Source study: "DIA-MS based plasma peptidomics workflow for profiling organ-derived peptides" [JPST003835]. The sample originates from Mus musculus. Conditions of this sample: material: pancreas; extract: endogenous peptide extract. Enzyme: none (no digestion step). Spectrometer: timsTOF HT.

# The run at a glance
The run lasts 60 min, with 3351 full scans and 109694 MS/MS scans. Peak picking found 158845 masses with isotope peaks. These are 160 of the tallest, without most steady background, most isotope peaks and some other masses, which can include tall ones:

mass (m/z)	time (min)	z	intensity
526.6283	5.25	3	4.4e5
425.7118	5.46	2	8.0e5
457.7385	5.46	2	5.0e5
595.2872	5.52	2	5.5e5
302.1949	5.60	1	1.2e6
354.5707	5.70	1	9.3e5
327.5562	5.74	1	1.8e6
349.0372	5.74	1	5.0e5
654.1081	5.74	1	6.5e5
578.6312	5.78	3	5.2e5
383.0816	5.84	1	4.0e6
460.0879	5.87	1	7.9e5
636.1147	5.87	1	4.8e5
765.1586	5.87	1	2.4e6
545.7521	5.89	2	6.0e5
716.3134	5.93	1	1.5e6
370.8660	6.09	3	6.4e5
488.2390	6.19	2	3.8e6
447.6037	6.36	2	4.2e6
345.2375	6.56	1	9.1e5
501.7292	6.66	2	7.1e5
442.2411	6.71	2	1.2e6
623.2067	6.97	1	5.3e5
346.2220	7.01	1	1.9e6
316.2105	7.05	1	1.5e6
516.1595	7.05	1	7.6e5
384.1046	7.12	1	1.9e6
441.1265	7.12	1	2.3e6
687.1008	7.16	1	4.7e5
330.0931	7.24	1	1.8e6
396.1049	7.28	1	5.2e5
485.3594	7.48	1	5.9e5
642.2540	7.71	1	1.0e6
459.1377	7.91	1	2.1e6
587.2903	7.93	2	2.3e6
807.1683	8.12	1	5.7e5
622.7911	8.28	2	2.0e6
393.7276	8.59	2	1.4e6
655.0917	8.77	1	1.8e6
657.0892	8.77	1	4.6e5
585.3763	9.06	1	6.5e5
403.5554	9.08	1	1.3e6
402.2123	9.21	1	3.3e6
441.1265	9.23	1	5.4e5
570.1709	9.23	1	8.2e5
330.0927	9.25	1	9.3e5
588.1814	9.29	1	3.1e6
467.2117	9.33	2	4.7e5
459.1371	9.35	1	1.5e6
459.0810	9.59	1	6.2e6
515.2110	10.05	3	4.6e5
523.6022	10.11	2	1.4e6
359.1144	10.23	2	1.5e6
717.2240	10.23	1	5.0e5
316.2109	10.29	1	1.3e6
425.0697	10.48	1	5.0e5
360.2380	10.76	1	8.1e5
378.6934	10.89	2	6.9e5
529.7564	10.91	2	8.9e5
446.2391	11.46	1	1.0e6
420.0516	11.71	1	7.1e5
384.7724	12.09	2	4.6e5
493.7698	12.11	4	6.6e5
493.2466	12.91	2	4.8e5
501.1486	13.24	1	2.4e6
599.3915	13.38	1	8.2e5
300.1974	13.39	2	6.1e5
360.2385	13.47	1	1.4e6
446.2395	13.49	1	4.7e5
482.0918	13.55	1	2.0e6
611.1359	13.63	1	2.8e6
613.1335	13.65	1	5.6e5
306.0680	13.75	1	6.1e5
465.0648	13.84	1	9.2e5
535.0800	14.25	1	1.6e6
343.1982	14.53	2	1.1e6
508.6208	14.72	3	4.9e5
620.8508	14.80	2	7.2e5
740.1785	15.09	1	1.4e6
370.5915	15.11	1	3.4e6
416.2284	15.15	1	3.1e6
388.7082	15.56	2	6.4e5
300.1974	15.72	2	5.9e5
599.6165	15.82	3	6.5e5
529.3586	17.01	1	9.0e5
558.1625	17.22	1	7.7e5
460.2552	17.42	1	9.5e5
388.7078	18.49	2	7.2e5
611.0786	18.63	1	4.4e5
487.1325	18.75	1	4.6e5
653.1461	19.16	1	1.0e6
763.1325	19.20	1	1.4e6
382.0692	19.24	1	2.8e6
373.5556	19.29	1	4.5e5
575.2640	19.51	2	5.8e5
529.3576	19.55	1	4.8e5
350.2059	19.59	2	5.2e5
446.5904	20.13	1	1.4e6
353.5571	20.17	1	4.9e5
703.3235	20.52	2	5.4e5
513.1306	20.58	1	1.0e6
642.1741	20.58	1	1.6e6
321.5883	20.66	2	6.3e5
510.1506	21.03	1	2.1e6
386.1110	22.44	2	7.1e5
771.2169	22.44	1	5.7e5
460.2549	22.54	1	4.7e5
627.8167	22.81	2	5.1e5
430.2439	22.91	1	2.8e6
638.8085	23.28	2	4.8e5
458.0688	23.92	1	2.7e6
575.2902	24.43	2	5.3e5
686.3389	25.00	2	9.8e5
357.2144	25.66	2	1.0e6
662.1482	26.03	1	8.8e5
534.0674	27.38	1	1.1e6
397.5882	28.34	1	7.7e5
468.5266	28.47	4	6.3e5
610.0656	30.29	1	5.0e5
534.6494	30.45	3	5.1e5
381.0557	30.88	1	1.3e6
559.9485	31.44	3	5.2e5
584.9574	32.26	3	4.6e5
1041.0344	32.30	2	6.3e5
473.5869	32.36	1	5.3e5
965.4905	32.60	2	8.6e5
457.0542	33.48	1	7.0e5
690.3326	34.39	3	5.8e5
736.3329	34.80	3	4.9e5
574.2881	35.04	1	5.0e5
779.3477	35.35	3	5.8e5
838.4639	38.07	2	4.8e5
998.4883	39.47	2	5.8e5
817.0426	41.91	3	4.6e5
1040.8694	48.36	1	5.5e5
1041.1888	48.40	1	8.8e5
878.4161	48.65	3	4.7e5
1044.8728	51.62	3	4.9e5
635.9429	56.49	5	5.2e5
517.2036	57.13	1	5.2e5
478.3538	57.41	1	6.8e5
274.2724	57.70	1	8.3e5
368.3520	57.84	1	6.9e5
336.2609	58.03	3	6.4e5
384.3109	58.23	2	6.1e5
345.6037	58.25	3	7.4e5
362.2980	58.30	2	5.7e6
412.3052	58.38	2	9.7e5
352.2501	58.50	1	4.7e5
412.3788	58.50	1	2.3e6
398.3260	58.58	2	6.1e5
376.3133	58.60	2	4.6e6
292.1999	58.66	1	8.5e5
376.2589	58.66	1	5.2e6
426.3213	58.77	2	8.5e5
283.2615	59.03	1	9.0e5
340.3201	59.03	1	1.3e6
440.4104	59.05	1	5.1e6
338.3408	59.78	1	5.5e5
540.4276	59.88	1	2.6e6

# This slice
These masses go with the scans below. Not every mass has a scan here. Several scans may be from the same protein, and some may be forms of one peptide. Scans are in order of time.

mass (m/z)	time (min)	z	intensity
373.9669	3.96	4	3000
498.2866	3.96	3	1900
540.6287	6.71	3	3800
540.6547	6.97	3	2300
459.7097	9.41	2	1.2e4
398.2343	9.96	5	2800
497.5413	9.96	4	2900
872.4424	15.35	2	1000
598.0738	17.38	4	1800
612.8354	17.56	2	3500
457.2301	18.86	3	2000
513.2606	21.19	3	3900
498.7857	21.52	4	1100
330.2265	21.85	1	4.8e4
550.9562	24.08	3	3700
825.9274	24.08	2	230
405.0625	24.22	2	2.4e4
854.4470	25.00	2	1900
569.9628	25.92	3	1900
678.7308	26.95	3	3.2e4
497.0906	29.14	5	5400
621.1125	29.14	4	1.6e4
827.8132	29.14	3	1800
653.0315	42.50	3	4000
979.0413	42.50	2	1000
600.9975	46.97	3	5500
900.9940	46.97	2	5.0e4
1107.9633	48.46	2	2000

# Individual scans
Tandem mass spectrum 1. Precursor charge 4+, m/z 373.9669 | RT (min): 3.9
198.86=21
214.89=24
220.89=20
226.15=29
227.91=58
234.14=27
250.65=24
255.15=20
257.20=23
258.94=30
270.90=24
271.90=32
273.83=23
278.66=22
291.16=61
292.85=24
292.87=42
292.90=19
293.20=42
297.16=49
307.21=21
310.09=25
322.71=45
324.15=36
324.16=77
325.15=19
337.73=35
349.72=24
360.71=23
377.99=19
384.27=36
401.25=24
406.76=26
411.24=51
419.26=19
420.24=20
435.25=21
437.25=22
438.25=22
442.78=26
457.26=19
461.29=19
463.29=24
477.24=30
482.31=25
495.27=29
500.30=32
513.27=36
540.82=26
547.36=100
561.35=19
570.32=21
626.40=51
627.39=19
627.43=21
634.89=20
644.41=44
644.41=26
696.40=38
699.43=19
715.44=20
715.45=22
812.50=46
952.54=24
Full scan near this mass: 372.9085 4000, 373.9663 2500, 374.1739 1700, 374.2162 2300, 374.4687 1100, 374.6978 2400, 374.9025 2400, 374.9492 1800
Explained peaks:
234.14	y_2
291.16	y_3
419.26	y_4
547.36	y_5
644.41	y_6
322.71	y_6++
715.44	y_7
812.50	y_8
324.15	b_3
401.25	y_4-H2O
626.40	y_6-H2O
627.39	y_6-NH3
349.72	y_7-NH3++
952.54	y_10-H2O
540.82	y_11-H2O++
Proposed sequence: PEPAKSAPAPKKGSK (0.99)

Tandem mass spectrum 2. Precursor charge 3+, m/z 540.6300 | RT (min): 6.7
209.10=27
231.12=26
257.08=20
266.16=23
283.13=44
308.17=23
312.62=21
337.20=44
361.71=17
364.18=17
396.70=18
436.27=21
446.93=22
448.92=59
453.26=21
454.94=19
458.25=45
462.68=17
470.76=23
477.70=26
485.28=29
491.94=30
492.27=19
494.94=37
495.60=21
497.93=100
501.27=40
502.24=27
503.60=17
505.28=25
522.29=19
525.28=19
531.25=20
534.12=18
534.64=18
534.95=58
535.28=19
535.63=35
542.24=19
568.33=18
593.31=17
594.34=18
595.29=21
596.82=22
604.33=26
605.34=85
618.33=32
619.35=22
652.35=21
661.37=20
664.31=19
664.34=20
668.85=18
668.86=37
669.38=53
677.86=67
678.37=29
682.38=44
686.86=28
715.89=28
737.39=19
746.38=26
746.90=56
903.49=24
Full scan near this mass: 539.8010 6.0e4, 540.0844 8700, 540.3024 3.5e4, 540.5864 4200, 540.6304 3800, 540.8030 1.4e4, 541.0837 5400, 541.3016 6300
Explained peaks:
283.13	y_2
682.38	y_6
677.86	y_13++
746.38	y_14++
497.93	y_14+++
266.16	b_2
337.20	b_3
436.27	b_4
652.35	b_6
505.28	b_10++
605.34	b_12++
669.38	b_13++
668.86	y_13-H2O++
737.39	y_14-H2O++
396.70	b_8-H2O++
596.82	b_12-NH3++
534.64	parent-H2O+++
534.95	parent-NH3+++
Proposed sequence: KHAVSEGTKAVTKYT (0.99)

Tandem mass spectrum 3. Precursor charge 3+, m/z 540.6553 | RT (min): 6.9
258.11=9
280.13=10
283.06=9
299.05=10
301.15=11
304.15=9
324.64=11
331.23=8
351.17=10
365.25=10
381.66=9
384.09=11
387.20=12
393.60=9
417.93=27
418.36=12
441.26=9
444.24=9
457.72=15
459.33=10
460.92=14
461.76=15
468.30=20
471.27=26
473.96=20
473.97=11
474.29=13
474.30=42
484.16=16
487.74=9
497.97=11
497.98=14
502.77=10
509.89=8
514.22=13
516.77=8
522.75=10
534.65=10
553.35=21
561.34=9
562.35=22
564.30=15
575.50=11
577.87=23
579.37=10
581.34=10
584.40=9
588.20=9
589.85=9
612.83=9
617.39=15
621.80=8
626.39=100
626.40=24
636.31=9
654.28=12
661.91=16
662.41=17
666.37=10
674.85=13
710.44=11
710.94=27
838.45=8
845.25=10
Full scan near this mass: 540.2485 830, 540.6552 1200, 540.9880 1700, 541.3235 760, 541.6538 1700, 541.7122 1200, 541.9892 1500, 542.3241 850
Explained peaks:
459.33	y_4
365.25	y_7++
577.87	y_11++
626.39	y_12++
661.91	y_13++
710.44	y_14++
473.96	y_14+++
617.39	y_12-H2O++
351.17	b_4-H2O
534.65	parent-H2O+++
662.41	y_13++ iso1
Proposed sequence: EAPAPPKAEAKAKALK (0.90)

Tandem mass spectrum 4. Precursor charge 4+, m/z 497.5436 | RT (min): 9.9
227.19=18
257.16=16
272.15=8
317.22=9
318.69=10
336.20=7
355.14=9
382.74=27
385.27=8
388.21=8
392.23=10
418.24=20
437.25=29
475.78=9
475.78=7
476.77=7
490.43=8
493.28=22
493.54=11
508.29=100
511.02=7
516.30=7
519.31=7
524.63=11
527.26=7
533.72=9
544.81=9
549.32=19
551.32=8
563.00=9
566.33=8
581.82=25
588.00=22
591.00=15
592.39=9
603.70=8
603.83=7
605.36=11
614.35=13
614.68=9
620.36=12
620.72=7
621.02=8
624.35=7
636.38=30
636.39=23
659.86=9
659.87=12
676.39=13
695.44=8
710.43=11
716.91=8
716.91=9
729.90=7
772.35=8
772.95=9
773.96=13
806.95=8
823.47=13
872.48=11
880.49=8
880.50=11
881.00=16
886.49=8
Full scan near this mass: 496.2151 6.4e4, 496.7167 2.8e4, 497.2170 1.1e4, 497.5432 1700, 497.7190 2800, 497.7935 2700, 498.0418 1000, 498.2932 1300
Explained peaks:
437.25	y_3
508.29	y_4
636.38	y_5
318.69	y_5++
382.74	y_6++
475.78	y_8++
581.82	y_10++
388.21	y_10+++
659.87	y_11++
772.95	y_13++
823.47	y_14++
549.32	y_14+++
880.49	y_15++
620.36	y_16+++
519.31	b_9++
676.39	b_12++
257.16	y_2-NH3
603.83	b_11-NH3++
493.28	parent-NH3++++
493.54	parent-NH3++++ iso1
881.00	y_15++ iso1
Proposed sequence: KVNTLIRPDGEKKAYVR (0.99)

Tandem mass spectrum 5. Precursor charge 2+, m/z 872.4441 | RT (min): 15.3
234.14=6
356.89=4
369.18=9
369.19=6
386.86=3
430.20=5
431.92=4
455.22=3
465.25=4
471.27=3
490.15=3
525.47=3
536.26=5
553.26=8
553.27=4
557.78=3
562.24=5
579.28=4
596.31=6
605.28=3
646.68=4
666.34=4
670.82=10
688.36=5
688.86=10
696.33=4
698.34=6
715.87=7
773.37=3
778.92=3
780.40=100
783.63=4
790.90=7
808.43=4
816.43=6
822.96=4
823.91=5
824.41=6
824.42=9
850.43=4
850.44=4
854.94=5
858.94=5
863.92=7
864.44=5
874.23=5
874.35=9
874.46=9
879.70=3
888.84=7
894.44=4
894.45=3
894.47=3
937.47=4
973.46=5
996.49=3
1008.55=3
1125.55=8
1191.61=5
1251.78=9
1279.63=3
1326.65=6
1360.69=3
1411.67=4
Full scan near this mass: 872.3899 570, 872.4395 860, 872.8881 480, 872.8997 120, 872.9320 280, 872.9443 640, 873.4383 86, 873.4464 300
Explained peaks:
234.14	y_2
894.45	y_9
1191.61	y_12
596.31	y_12++
688.36	y_14++
780.40	y_16++
823.91	y_17++
369.18	b_4
553.26	b_6
850.43	b_9
937.47	b_10
1125.55	b_12
1411.67	b_15
863.92	parent-NH3++
824.41	y_17++ iso1
Proposed sequence: PSPSPSPSLSSTQSAVSK (0.99)

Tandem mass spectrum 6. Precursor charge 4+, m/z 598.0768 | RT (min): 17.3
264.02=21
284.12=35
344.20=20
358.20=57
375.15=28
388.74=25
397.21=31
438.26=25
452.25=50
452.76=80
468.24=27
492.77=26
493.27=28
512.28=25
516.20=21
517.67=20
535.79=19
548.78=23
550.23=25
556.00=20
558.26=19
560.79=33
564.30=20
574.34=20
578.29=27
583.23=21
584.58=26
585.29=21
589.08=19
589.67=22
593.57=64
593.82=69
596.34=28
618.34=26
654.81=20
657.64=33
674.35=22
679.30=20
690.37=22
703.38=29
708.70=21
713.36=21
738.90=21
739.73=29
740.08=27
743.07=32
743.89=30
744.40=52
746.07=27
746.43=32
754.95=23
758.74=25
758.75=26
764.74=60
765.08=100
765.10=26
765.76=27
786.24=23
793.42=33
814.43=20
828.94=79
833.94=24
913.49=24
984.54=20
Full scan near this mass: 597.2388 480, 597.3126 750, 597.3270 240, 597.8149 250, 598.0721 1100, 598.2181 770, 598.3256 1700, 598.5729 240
Explained peaks:
585.29	y_5
814.43	y_7
913.49	y_8
984.54	y_9
492.77	y_9++
743.89	y_14++
793.42	y_15++
828.94	y_16++
764.74	y_22+++
284.12	b_3
397.21	b_4
468.24	b_5
596.34	b_6
452.25	b_9++
703.38	b_14++
738.90	b_15++
690.37	b_20+++
358.20	b_7-H2O++
593.57	parent-H2O++++
593.82	parent-NH3++++
375.15	int(SEGT)
493.27	y_9++ iso1
744.40	y_14++ iso1
765.08	y_22+++ iso1
Proposed sequence: PGELAKHAVSEGTKAVTKYTSSK (0.99)

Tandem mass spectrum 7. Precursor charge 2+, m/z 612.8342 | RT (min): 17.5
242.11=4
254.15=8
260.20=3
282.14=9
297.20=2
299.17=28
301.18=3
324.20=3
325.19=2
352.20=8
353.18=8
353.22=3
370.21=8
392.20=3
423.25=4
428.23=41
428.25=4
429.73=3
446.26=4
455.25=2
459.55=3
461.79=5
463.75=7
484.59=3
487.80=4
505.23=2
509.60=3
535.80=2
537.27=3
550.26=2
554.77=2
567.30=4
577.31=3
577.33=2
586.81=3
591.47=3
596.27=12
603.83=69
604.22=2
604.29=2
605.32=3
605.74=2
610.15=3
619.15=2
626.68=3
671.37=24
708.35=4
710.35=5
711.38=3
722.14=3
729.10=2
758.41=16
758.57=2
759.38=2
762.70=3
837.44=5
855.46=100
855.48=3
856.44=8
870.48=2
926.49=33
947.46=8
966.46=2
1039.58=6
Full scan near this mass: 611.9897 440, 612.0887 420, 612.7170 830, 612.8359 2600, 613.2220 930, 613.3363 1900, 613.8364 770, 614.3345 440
Explained peaks:
260.20	y_2
446.26	y_4
671.37	y_7
758.41	y_8
855.46	y_9
428.23	y_9++
926.49	y_10
463.75	y_10++
1039.58	y_11
299.17	b_3
370.21	b_4
428.25	y_4-H2O
837.44	y_9-H2O
282.14	b_3-NH3
352.20	b_4-H2O
353.18	b_4-NH3
537.27	b_6-NH3
947.46	b_11-H2O
603.83	parent-H2O++
Proposed sequence: QGIAPSGPAGELK (0.99)

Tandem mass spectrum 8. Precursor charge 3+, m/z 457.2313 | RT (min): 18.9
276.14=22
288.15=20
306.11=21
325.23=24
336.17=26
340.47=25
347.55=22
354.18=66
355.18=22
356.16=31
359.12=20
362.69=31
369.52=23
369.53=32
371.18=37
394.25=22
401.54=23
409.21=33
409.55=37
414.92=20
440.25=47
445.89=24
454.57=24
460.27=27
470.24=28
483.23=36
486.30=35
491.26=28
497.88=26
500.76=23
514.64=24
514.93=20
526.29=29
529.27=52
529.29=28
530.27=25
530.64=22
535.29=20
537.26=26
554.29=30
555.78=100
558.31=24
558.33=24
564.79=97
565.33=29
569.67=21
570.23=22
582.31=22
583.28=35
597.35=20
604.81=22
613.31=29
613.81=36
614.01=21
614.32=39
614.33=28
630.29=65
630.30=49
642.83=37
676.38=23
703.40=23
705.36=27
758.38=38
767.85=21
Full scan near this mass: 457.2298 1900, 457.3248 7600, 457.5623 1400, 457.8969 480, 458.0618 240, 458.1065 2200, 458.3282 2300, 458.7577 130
Explained peaks:
354.18	y_3
483.23	y_4
630.29	y_5
758.38	y_6
500.76	y_8++
529.27	y_9++
564.79	y_10++
613.31	y_11++
409.21	y_11+++
336.17	y_3-H2O
371.18	y_6-NH3++
555.78	y_10-H2O++
409.55	y_11+++ iso1
613.81	y_11++ iso1
614.32	y_11++ iso2
Proposed sequence: SGPAGELKFEPHT (0.99)

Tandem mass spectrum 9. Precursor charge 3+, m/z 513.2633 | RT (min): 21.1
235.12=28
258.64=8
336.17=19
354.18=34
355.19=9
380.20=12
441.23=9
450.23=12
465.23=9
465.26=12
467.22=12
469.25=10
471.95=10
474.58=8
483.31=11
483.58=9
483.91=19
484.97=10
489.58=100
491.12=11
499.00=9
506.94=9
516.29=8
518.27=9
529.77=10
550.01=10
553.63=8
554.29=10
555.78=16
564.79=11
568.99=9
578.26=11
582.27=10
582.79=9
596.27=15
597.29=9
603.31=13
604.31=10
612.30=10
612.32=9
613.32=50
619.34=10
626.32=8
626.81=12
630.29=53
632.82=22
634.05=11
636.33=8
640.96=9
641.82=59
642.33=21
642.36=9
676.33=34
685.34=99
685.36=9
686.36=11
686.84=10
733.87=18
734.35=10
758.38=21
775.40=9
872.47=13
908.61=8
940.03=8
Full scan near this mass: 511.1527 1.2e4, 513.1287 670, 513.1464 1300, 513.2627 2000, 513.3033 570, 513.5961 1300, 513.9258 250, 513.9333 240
Relative to scan 8, this peptide measures about 168.10 Da heavier. Shared peaks include that scan's y_3, y_5, y_6, y_10++ and y_11++.
Explained peaks:
354.18	y_3
630.29	y_5
758.38	y_6
564.79	y_10++
613.32	y_11++
641.82	y_12++
685.34	y_13++
733.87	y_14++
489.58	y_14+++
555.78	y_10-H2O++
604.31	y_11-H2O++
676.33	y_13-H2O++
235.12	int(PH)
467.22	int(PSGPAG)
Proposed sequence: APSGPAGELKFEPHT (0.99)

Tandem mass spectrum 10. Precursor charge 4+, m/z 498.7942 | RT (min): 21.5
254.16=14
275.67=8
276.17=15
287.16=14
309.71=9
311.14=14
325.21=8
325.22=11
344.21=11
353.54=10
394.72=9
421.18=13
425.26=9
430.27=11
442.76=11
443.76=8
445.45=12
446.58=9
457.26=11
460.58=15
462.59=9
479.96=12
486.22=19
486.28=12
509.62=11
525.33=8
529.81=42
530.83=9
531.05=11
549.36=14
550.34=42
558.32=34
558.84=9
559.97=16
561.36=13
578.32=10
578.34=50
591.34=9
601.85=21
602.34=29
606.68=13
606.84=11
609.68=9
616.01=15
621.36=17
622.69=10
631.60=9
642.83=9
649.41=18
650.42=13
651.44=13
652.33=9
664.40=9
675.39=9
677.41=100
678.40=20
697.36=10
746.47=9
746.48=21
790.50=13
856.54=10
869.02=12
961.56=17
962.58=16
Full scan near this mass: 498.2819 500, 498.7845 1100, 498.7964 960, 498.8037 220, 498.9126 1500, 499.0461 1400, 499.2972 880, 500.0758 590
Explained peaks:
561.36	y_5
746.48	y_7
961.56	y_10
529.81	y_11++
353.54	y_11+++
558.32	y_12++
601.85	y_13++
578.34	b_6
677.41	b_7
790.50	b_8
856.54	y_9-H2O
550.34	a_6
649.41	a_7
Proposed sequence: AGPRPVVLSGPSGAGKSTLLK (0.90)

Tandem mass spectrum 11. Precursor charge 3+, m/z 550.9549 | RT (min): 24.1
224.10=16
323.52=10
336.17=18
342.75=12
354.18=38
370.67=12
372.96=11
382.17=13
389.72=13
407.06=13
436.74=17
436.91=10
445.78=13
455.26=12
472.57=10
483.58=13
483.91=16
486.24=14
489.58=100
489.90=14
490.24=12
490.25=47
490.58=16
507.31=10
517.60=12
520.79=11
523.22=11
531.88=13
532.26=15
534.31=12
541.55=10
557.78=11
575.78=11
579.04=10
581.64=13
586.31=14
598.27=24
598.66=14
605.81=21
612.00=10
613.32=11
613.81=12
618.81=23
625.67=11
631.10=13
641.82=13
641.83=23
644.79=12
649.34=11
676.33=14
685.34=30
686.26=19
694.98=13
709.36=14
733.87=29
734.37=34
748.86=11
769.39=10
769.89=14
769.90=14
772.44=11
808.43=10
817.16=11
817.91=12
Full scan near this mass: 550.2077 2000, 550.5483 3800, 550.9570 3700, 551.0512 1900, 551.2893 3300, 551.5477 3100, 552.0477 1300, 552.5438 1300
Against scan 9, this peptide measures about 113.07 Da heavier. The peaks in common include scan 9's y_3, y_11++, y_12++, y_13++, y_14++ and y_14+++.
Explained peaks:
354.18	y_3
613.32	y_11++
641.82	y_12++
685.34	y_13++
733.87	y_14++
489.58	y_14+++
769.39	y_15++
649.34	b_13++
336.17	y_3-H2O
676.33	y_13-H2O++
734.37	y_14++ iso1
769.89	y_15++ iso1
Proposed sequence: IAPSGPAGELKFEPHT (0.90)

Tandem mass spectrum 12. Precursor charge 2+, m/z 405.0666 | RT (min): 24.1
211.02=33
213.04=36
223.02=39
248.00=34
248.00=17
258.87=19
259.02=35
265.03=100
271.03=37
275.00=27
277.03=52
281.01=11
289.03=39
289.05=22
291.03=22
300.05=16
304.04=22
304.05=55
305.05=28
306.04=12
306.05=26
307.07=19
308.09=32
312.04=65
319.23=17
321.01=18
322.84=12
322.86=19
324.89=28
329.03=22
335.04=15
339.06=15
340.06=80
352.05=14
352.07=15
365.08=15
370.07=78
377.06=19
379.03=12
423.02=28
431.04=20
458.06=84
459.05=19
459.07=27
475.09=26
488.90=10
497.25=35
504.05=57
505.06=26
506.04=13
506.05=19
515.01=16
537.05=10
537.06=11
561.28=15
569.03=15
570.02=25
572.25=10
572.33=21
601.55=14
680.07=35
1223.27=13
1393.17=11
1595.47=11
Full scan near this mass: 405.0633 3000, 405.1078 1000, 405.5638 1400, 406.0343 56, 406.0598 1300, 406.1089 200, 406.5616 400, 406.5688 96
Explained peaks: -
Proposed sequence: unknown

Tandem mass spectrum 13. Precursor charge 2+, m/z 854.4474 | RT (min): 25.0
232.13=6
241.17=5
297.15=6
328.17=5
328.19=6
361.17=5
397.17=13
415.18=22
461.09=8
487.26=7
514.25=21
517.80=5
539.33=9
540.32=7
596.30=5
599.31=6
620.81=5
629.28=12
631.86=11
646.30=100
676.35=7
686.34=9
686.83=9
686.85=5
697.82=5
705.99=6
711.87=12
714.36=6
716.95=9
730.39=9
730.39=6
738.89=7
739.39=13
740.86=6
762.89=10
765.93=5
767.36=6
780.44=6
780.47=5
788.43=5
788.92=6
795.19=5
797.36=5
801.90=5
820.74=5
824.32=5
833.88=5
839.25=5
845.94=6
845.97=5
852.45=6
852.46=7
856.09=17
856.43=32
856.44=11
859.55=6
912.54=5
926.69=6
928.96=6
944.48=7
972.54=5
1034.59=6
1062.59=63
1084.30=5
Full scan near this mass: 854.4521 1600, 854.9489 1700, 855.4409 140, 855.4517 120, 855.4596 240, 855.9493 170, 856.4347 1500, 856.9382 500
Explained peaks:
232.13	y_2
361.17	y_3
646.30	y_6
856.44	y_8
711.87	y_13++
539.33	b_5
852.46	b_8
1062.59	b_10
738.89	b_14++
788.43	b_15++
629.28	y_6-NH3
730.39	b_14-NH3++
845.94	parent-NH3++
415.18	int(PTSE)
514.25	int(PTSEV)
Proposed sequence: LATPRPTDPIPTSEVN (0.90)

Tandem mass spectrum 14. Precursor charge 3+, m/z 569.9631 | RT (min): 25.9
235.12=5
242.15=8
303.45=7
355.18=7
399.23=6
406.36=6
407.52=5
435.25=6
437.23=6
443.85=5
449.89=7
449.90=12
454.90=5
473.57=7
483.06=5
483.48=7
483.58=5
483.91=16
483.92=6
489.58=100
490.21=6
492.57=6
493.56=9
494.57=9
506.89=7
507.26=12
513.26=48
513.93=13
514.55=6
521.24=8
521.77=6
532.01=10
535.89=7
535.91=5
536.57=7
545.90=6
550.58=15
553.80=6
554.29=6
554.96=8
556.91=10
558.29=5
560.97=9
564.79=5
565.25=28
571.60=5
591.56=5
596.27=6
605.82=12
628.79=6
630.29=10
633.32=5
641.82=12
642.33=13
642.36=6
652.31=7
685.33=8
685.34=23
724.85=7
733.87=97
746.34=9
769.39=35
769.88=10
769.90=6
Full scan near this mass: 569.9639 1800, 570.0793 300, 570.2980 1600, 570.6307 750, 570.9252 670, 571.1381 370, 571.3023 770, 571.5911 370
Against scan 11, this peptide measures about 57.02 Da heavier. Shared peaks include scan 11's y_12++, y_13++, y_14++, y_14+++ and y_15++.
Explained peaks:
630.29	y_5
564.79	y_10++
641.82	y_12++
685.34	y_13++
733.87	y_14++
489.58	y_14+++
769.39	y_15++
513.26	y_15+++
633.32	y_12-NH3++
724.85	y_14-H2O++
Proposed sequence: GIAPSGPAGELKFEPHT (0.90)

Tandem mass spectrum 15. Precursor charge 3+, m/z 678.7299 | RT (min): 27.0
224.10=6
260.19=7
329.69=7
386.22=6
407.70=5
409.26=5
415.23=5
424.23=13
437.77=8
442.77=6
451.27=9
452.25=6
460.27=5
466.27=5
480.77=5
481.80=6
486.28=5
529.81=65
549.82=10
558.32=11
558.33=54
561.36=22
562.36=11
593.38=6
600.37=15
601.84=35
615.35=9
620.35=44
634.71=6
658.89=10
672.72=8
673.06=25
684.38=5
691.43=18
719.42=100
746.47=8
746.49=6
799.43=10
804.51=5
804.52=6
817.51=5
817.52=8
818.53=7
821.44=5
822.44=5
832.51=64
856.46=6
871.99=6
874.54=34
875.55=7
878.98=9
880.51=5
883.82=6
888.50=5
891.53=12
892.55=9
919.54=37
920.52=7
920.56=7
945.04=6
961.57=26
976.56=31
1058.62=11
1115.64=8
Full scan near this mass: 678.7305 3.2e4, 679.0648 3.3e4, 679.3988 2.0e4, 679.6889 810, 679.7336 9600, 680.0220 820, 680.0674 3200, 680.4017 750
Compared with scan 10, this peptide measures about 42.02 Da heavier. The peaks in common include that scan's y_5, y_7, y_10, y_11++, y_12++ and y_13++. Shifted by that mass: scan 10's b_6 to 620.35, b_7 to 719.42, b_8 to 832.51.
Explained peaks:
260.19	y_2
561.36	y_5
746.47	y_7
817.52	y_8
409.26	y_8++
874.54	y_9
437.77	y_9++
961.57	y_10
1058.62	y_11
529.81	y_11++
1115.64	y_12
558.33	y_12++
601.84	y_13++
424.23	b_4
620.35	b_6
719.42	b_7
832.51	b_8
919.54	b_9
460.27	b_9++
976.56	b_10
549.82	y_12-NH3++
451.27	b_9-H2O++
822.44	b_18-H2O++
878.98	b_19-H2O++
691.43	a_7
804.51	a_8
672.72	parent-H2O+++
673.06	parent-NH3+++
Proposed sequence: [Acetyl]-AGPRPVVLSGPSGAGKSTLLK (0.99)

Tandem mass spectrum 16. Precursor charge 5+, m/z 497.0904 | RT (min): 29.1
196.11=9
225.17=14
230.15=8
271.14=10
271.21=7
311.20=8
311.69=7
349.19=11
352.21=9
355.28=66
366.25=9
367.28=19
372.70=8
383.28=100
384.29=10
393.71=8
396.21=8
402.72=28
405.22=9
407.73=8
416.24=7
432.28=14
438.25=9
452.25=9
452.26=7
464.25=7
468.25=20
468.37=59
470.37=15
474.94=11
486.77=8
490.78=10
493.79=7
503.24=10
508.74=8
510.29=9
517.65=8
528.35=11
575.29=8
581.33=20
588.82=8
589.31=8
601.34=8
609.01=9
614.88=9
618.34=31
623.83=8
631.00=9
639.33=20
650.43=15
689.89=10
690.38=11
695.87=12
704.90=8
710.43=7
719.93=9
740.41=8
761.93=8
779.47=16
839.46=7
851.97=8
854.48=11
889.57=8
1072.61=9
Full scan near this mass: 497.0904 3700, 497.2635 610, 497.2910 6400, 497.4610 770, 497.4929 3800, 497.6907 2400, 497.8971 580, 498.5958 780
Explained peaks:
510.29	y_4
581.33	y_5
695.87	y_13++
464.25	y_13+++
851.97	y_16++
383.28	b_3
650.43	b_6
779.47	b_7
614.88	b_11++
618.34	y_12-H2O++
366.25	b_3-NH3
355.28	a_3
Proposed sequence: RLLLPGELAKHAVSEGTKAVTKY (0.90)

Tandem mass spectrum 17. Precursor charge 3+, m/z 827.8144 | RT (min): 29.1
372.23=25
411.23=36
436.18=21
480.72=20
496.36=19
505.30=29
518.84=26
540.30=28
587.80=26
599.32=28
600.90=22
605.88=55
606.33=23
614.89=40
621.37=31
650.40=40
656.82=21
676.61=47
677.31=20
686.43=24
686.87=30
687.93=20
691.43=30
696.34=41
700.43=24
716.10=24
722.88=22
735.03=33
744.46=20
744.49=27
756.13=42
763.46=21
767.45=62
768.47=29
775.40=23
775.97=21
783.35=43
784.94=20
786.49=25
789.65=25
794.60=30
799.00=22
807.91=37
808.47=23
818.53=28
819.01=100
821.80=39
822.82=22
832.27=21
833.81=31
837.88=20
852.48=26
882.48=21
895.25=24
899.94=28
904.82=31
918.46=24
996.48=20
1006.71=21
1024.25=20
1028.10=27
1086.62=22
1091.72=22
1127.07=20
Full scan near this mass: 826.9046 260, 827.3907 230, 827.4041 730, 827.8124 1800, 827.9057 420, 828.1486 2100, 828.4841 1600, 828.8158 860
Explained peaks:
496.36	b_4
614.89	b_11++
650.40	b_12++
1086.62	b_21++
686.87	y_13-H2O++
605.88	b_11-H2O++
691.43	b_13-NH3++
821.80	parent-H2O+++
Proposed sequence: RLLLPGELAKHAVSEGTKAVTKY (0.60)

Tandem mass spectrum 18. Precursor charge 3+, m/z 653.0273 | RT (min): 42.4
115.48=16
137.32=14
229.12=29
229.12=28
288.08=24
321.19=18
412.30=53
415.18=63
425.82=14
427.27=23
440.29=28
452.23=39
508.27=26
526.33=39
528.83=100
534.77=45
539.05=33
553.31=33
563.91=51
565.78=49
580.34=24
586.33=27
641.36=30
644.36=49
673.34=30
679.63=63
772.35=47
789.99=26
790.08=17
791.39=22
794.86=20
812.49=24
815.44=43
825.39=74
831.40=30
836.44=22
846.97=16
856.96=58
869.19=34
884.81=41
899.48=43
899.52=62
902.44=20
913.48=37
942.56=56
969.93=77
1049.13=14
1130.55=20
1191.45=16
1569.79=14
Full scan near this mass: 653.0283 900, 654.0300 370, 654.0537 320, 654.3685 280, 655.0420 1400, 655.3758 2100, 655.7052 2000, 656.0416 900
Explained peaks:
942.56	y_9
553.31	b_5
831.40	b_7
902.44	b_8
508.27	b_9++
1130.55	b_10
565.78	b_10++
856.96	b_16++
913.48	b_17++
Proposed sequence: RLAPDYDALDVANKIGII (0.90)

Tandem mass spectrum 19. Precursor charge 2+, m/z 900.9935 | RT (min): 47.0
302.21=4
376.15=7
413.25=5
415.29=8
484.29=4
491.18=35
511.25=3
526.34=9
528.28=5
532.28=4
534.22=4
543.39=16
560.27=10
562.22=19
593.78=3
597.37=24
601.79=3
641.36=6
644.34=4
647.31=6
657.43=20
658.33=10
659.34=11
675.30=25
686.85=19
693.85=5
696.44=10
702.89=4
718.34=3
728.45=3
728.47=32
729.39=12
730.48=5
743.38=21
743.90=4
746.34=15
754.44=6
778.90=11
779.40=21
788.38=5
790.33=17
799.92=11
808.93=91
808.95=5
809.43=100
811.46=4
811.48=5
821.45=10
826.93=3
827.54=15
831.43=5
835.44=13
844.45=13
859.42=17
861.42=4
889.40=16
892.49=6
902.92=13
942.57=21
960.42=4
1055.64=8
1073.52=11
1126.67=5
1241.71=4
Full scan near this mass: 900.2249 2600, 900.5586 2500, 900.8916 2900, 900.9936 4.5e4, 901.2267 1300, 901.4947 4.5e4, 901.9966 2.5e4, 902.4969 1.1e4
Compared with scan 18, this peptide measures about 156.09 Da lighter. The peaks in common include scan 18's y_9. Moved by the same mass, divided by the ion's charge: that scan's b_7 to 675.30 (b_6 here), b_8 to 746.34 (b_7 here), b_16++ to 778.90 (b_15++ here), b_17++ to 835.44 (b_16++ here).
Explained peaks:
302.21	y_3
415.29	y_4
543.39	y_5
657.43	y_6
728.47	y_7
827.54	y_8
942.57	y_9
1055.64	y_10
1126.67	y_11
1241.71	y_12
702.89	y_13++
808.93	y_15++
844.45	y_16++
560.27	b_5
675.30	b_6
746.34	b_7
859.42	b_8
1073.52	b_10
693.85	b_13++
778.90	b_15++
835.44	b_16++
799.92	y_15-H2O++
826.93	b_16-NH3++
647.31	a_6
718.34	a_7
831.43	a_8
892.49	parent-NH3++
376.15	int(PDY)
413.25	int(VANK)
491.18	int(PDYD)
562.22	int(PDYDA)
809.43	y_15++ iso1
Proposed sequence: LAPDYDALDVANKIGII (0.99)

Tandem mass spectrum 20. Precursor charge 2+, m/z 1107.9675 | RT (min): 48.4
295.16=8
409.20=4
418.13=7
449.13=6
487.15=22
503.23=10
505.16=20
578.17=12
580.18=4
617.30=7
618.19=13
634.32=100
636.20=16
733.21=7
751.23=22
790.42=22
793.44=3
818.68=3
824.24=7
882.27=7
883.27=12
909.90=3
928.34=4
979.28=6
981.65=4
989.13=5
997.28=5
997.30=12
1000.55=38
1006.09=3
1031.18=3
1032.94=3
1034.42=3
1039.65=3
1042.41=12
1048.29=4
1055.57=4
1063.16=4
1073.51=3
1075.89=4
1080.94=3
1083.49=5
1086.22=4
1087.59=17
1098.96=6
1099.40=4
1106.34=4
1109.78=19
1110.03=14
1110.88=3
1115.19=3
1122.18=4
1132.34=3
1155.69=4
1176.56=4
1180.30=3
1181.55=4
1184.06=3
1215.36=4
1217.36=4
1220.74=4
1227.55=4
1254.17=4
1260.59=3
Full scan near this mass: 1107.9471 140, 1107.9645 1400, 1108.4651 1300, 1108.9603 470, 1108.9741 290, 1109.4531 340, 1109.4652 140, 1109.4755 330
Explained peaks:
295.16	y_2
409.20	y_3
634.32	y_5
790.42	y_6
1000.55	y_8
1087.59	y_9
418.13	b_3
505.16	b_4
636.20	b_5
751.23	b_6
882.27	b_7
997.30	b_8
1215.36	b_10
1042.41	b_17++
617.30	y_5-NH3
487.15	b_4-H2O
618.19	b_5-H2O
733.21	b_6-H2O
979.28	b_8-H2O
1098.96	parent-H2O++
449.13	int(DSMD)
503.23	int(PQNY)
Proposed sequence: [Acetyl]-MEDSMDMDMSPLRPQNYL (0.99)

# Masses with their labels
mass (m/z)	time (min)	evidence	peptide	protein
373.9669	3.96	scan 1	PEPAKSAPAPKKGSK	H2bc4 (or a close relative)
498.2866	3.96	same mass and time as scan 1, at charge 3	PEPAKSAPAPKKGSK	H2bc4 (or a close relative)
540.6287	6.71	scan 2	KHAVSEGTKAVTKYT	H2bc4 (or a close relative)
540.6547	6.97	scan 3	EAPAPPKAEAKAKALK	Rpl23a
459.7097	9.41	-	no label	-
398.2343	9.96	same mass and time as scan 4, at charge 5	KVNTLIRPDGEKKAYVR	Rpl23a
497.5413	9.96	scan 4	KVNTLIRPDGEKKAYVR	Rpl23a
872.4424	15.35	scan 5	PSPSPSPSLSSTQSAVSK	Ndufs7
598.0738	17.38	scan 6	PGELAKHAVSEGTKAVTKYTSSK	H2bc4 (or a close relative)
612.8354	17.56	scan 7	QGIAPSGPAGELK	Nucb2
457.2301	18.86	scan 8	SGPAGELKFEPHT	Nucb2
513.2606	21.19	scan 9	APSGPAGELKFEPHT	Nucb2
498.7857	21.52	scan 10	AGPRPVVLSGPSGAGKSTLLK	Guk1
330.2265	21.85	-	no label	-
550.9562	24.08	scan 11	IAPSGPAGELKFEPHT	Nucb2
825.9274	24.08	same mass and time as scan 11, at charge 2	IAPSGPAGELKFEPHT	Nucb2
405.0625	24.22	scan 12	no label	-
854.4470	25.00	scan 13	LATPRPTDPIPTSEVN	Gbf1
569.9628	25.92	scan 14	GIAPSGPAGELKFEPHT	Nucb2
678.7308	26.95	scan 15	[Acetyl]-AGPRPVVLSGPSGAGKSTLLK	Guk1
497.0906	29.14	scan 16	RLLLPGELAKHAVSEGTKAVTKY	H2bc4 (or a close relative)
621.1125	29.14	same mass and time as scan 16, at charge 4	RLLLPGELAKHAVSEGTKAVTKY	H2bc4 (or a close relative)
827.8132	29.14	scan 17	RLLLPGELAKHAVSEGTKAVTKY (uncertain)	H2bc4 (or a close relative), if the peptide is right
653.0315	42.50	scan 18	RLAPDYDALDVANKIGII	Rpl23a
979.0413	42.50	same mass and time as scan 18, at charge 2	RLAPDYDALDVANKIGII	Rpl23a
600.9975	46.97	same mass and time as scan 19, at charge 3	LAPDYDALDVANKIGII	Rpl23a
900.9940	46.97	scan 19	LAPDYDALDVANKIGII	Rpl23a
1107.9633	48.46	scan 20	[Acetyl]-MEDSMDMDMSPLRPQNYL	Npm1

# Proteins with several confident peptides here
- Scans 1, 2, 6 and 16: 4 peptides of Histone H2B type 1-C/E/G (H2bc4, Q6ZWY9). These scans cover residues 2-16 and 100-126 of its 126 residues. Each could also come from a close relative. Scan 17 may belong here too.
- Scans 3, 4, 18 and 19: 4 peptides of Large ribosomal subunit protein uL23 (Rpl23a, P62751). These scans cover residues 8-23 and 123-156 of its 156 residues.
- Scans 7, 8, 9, 11 and 14: 5 peptides of Nucleobindin-2 (Nucb2, P81117). These scans cover residues 403-420 of its 420 residues.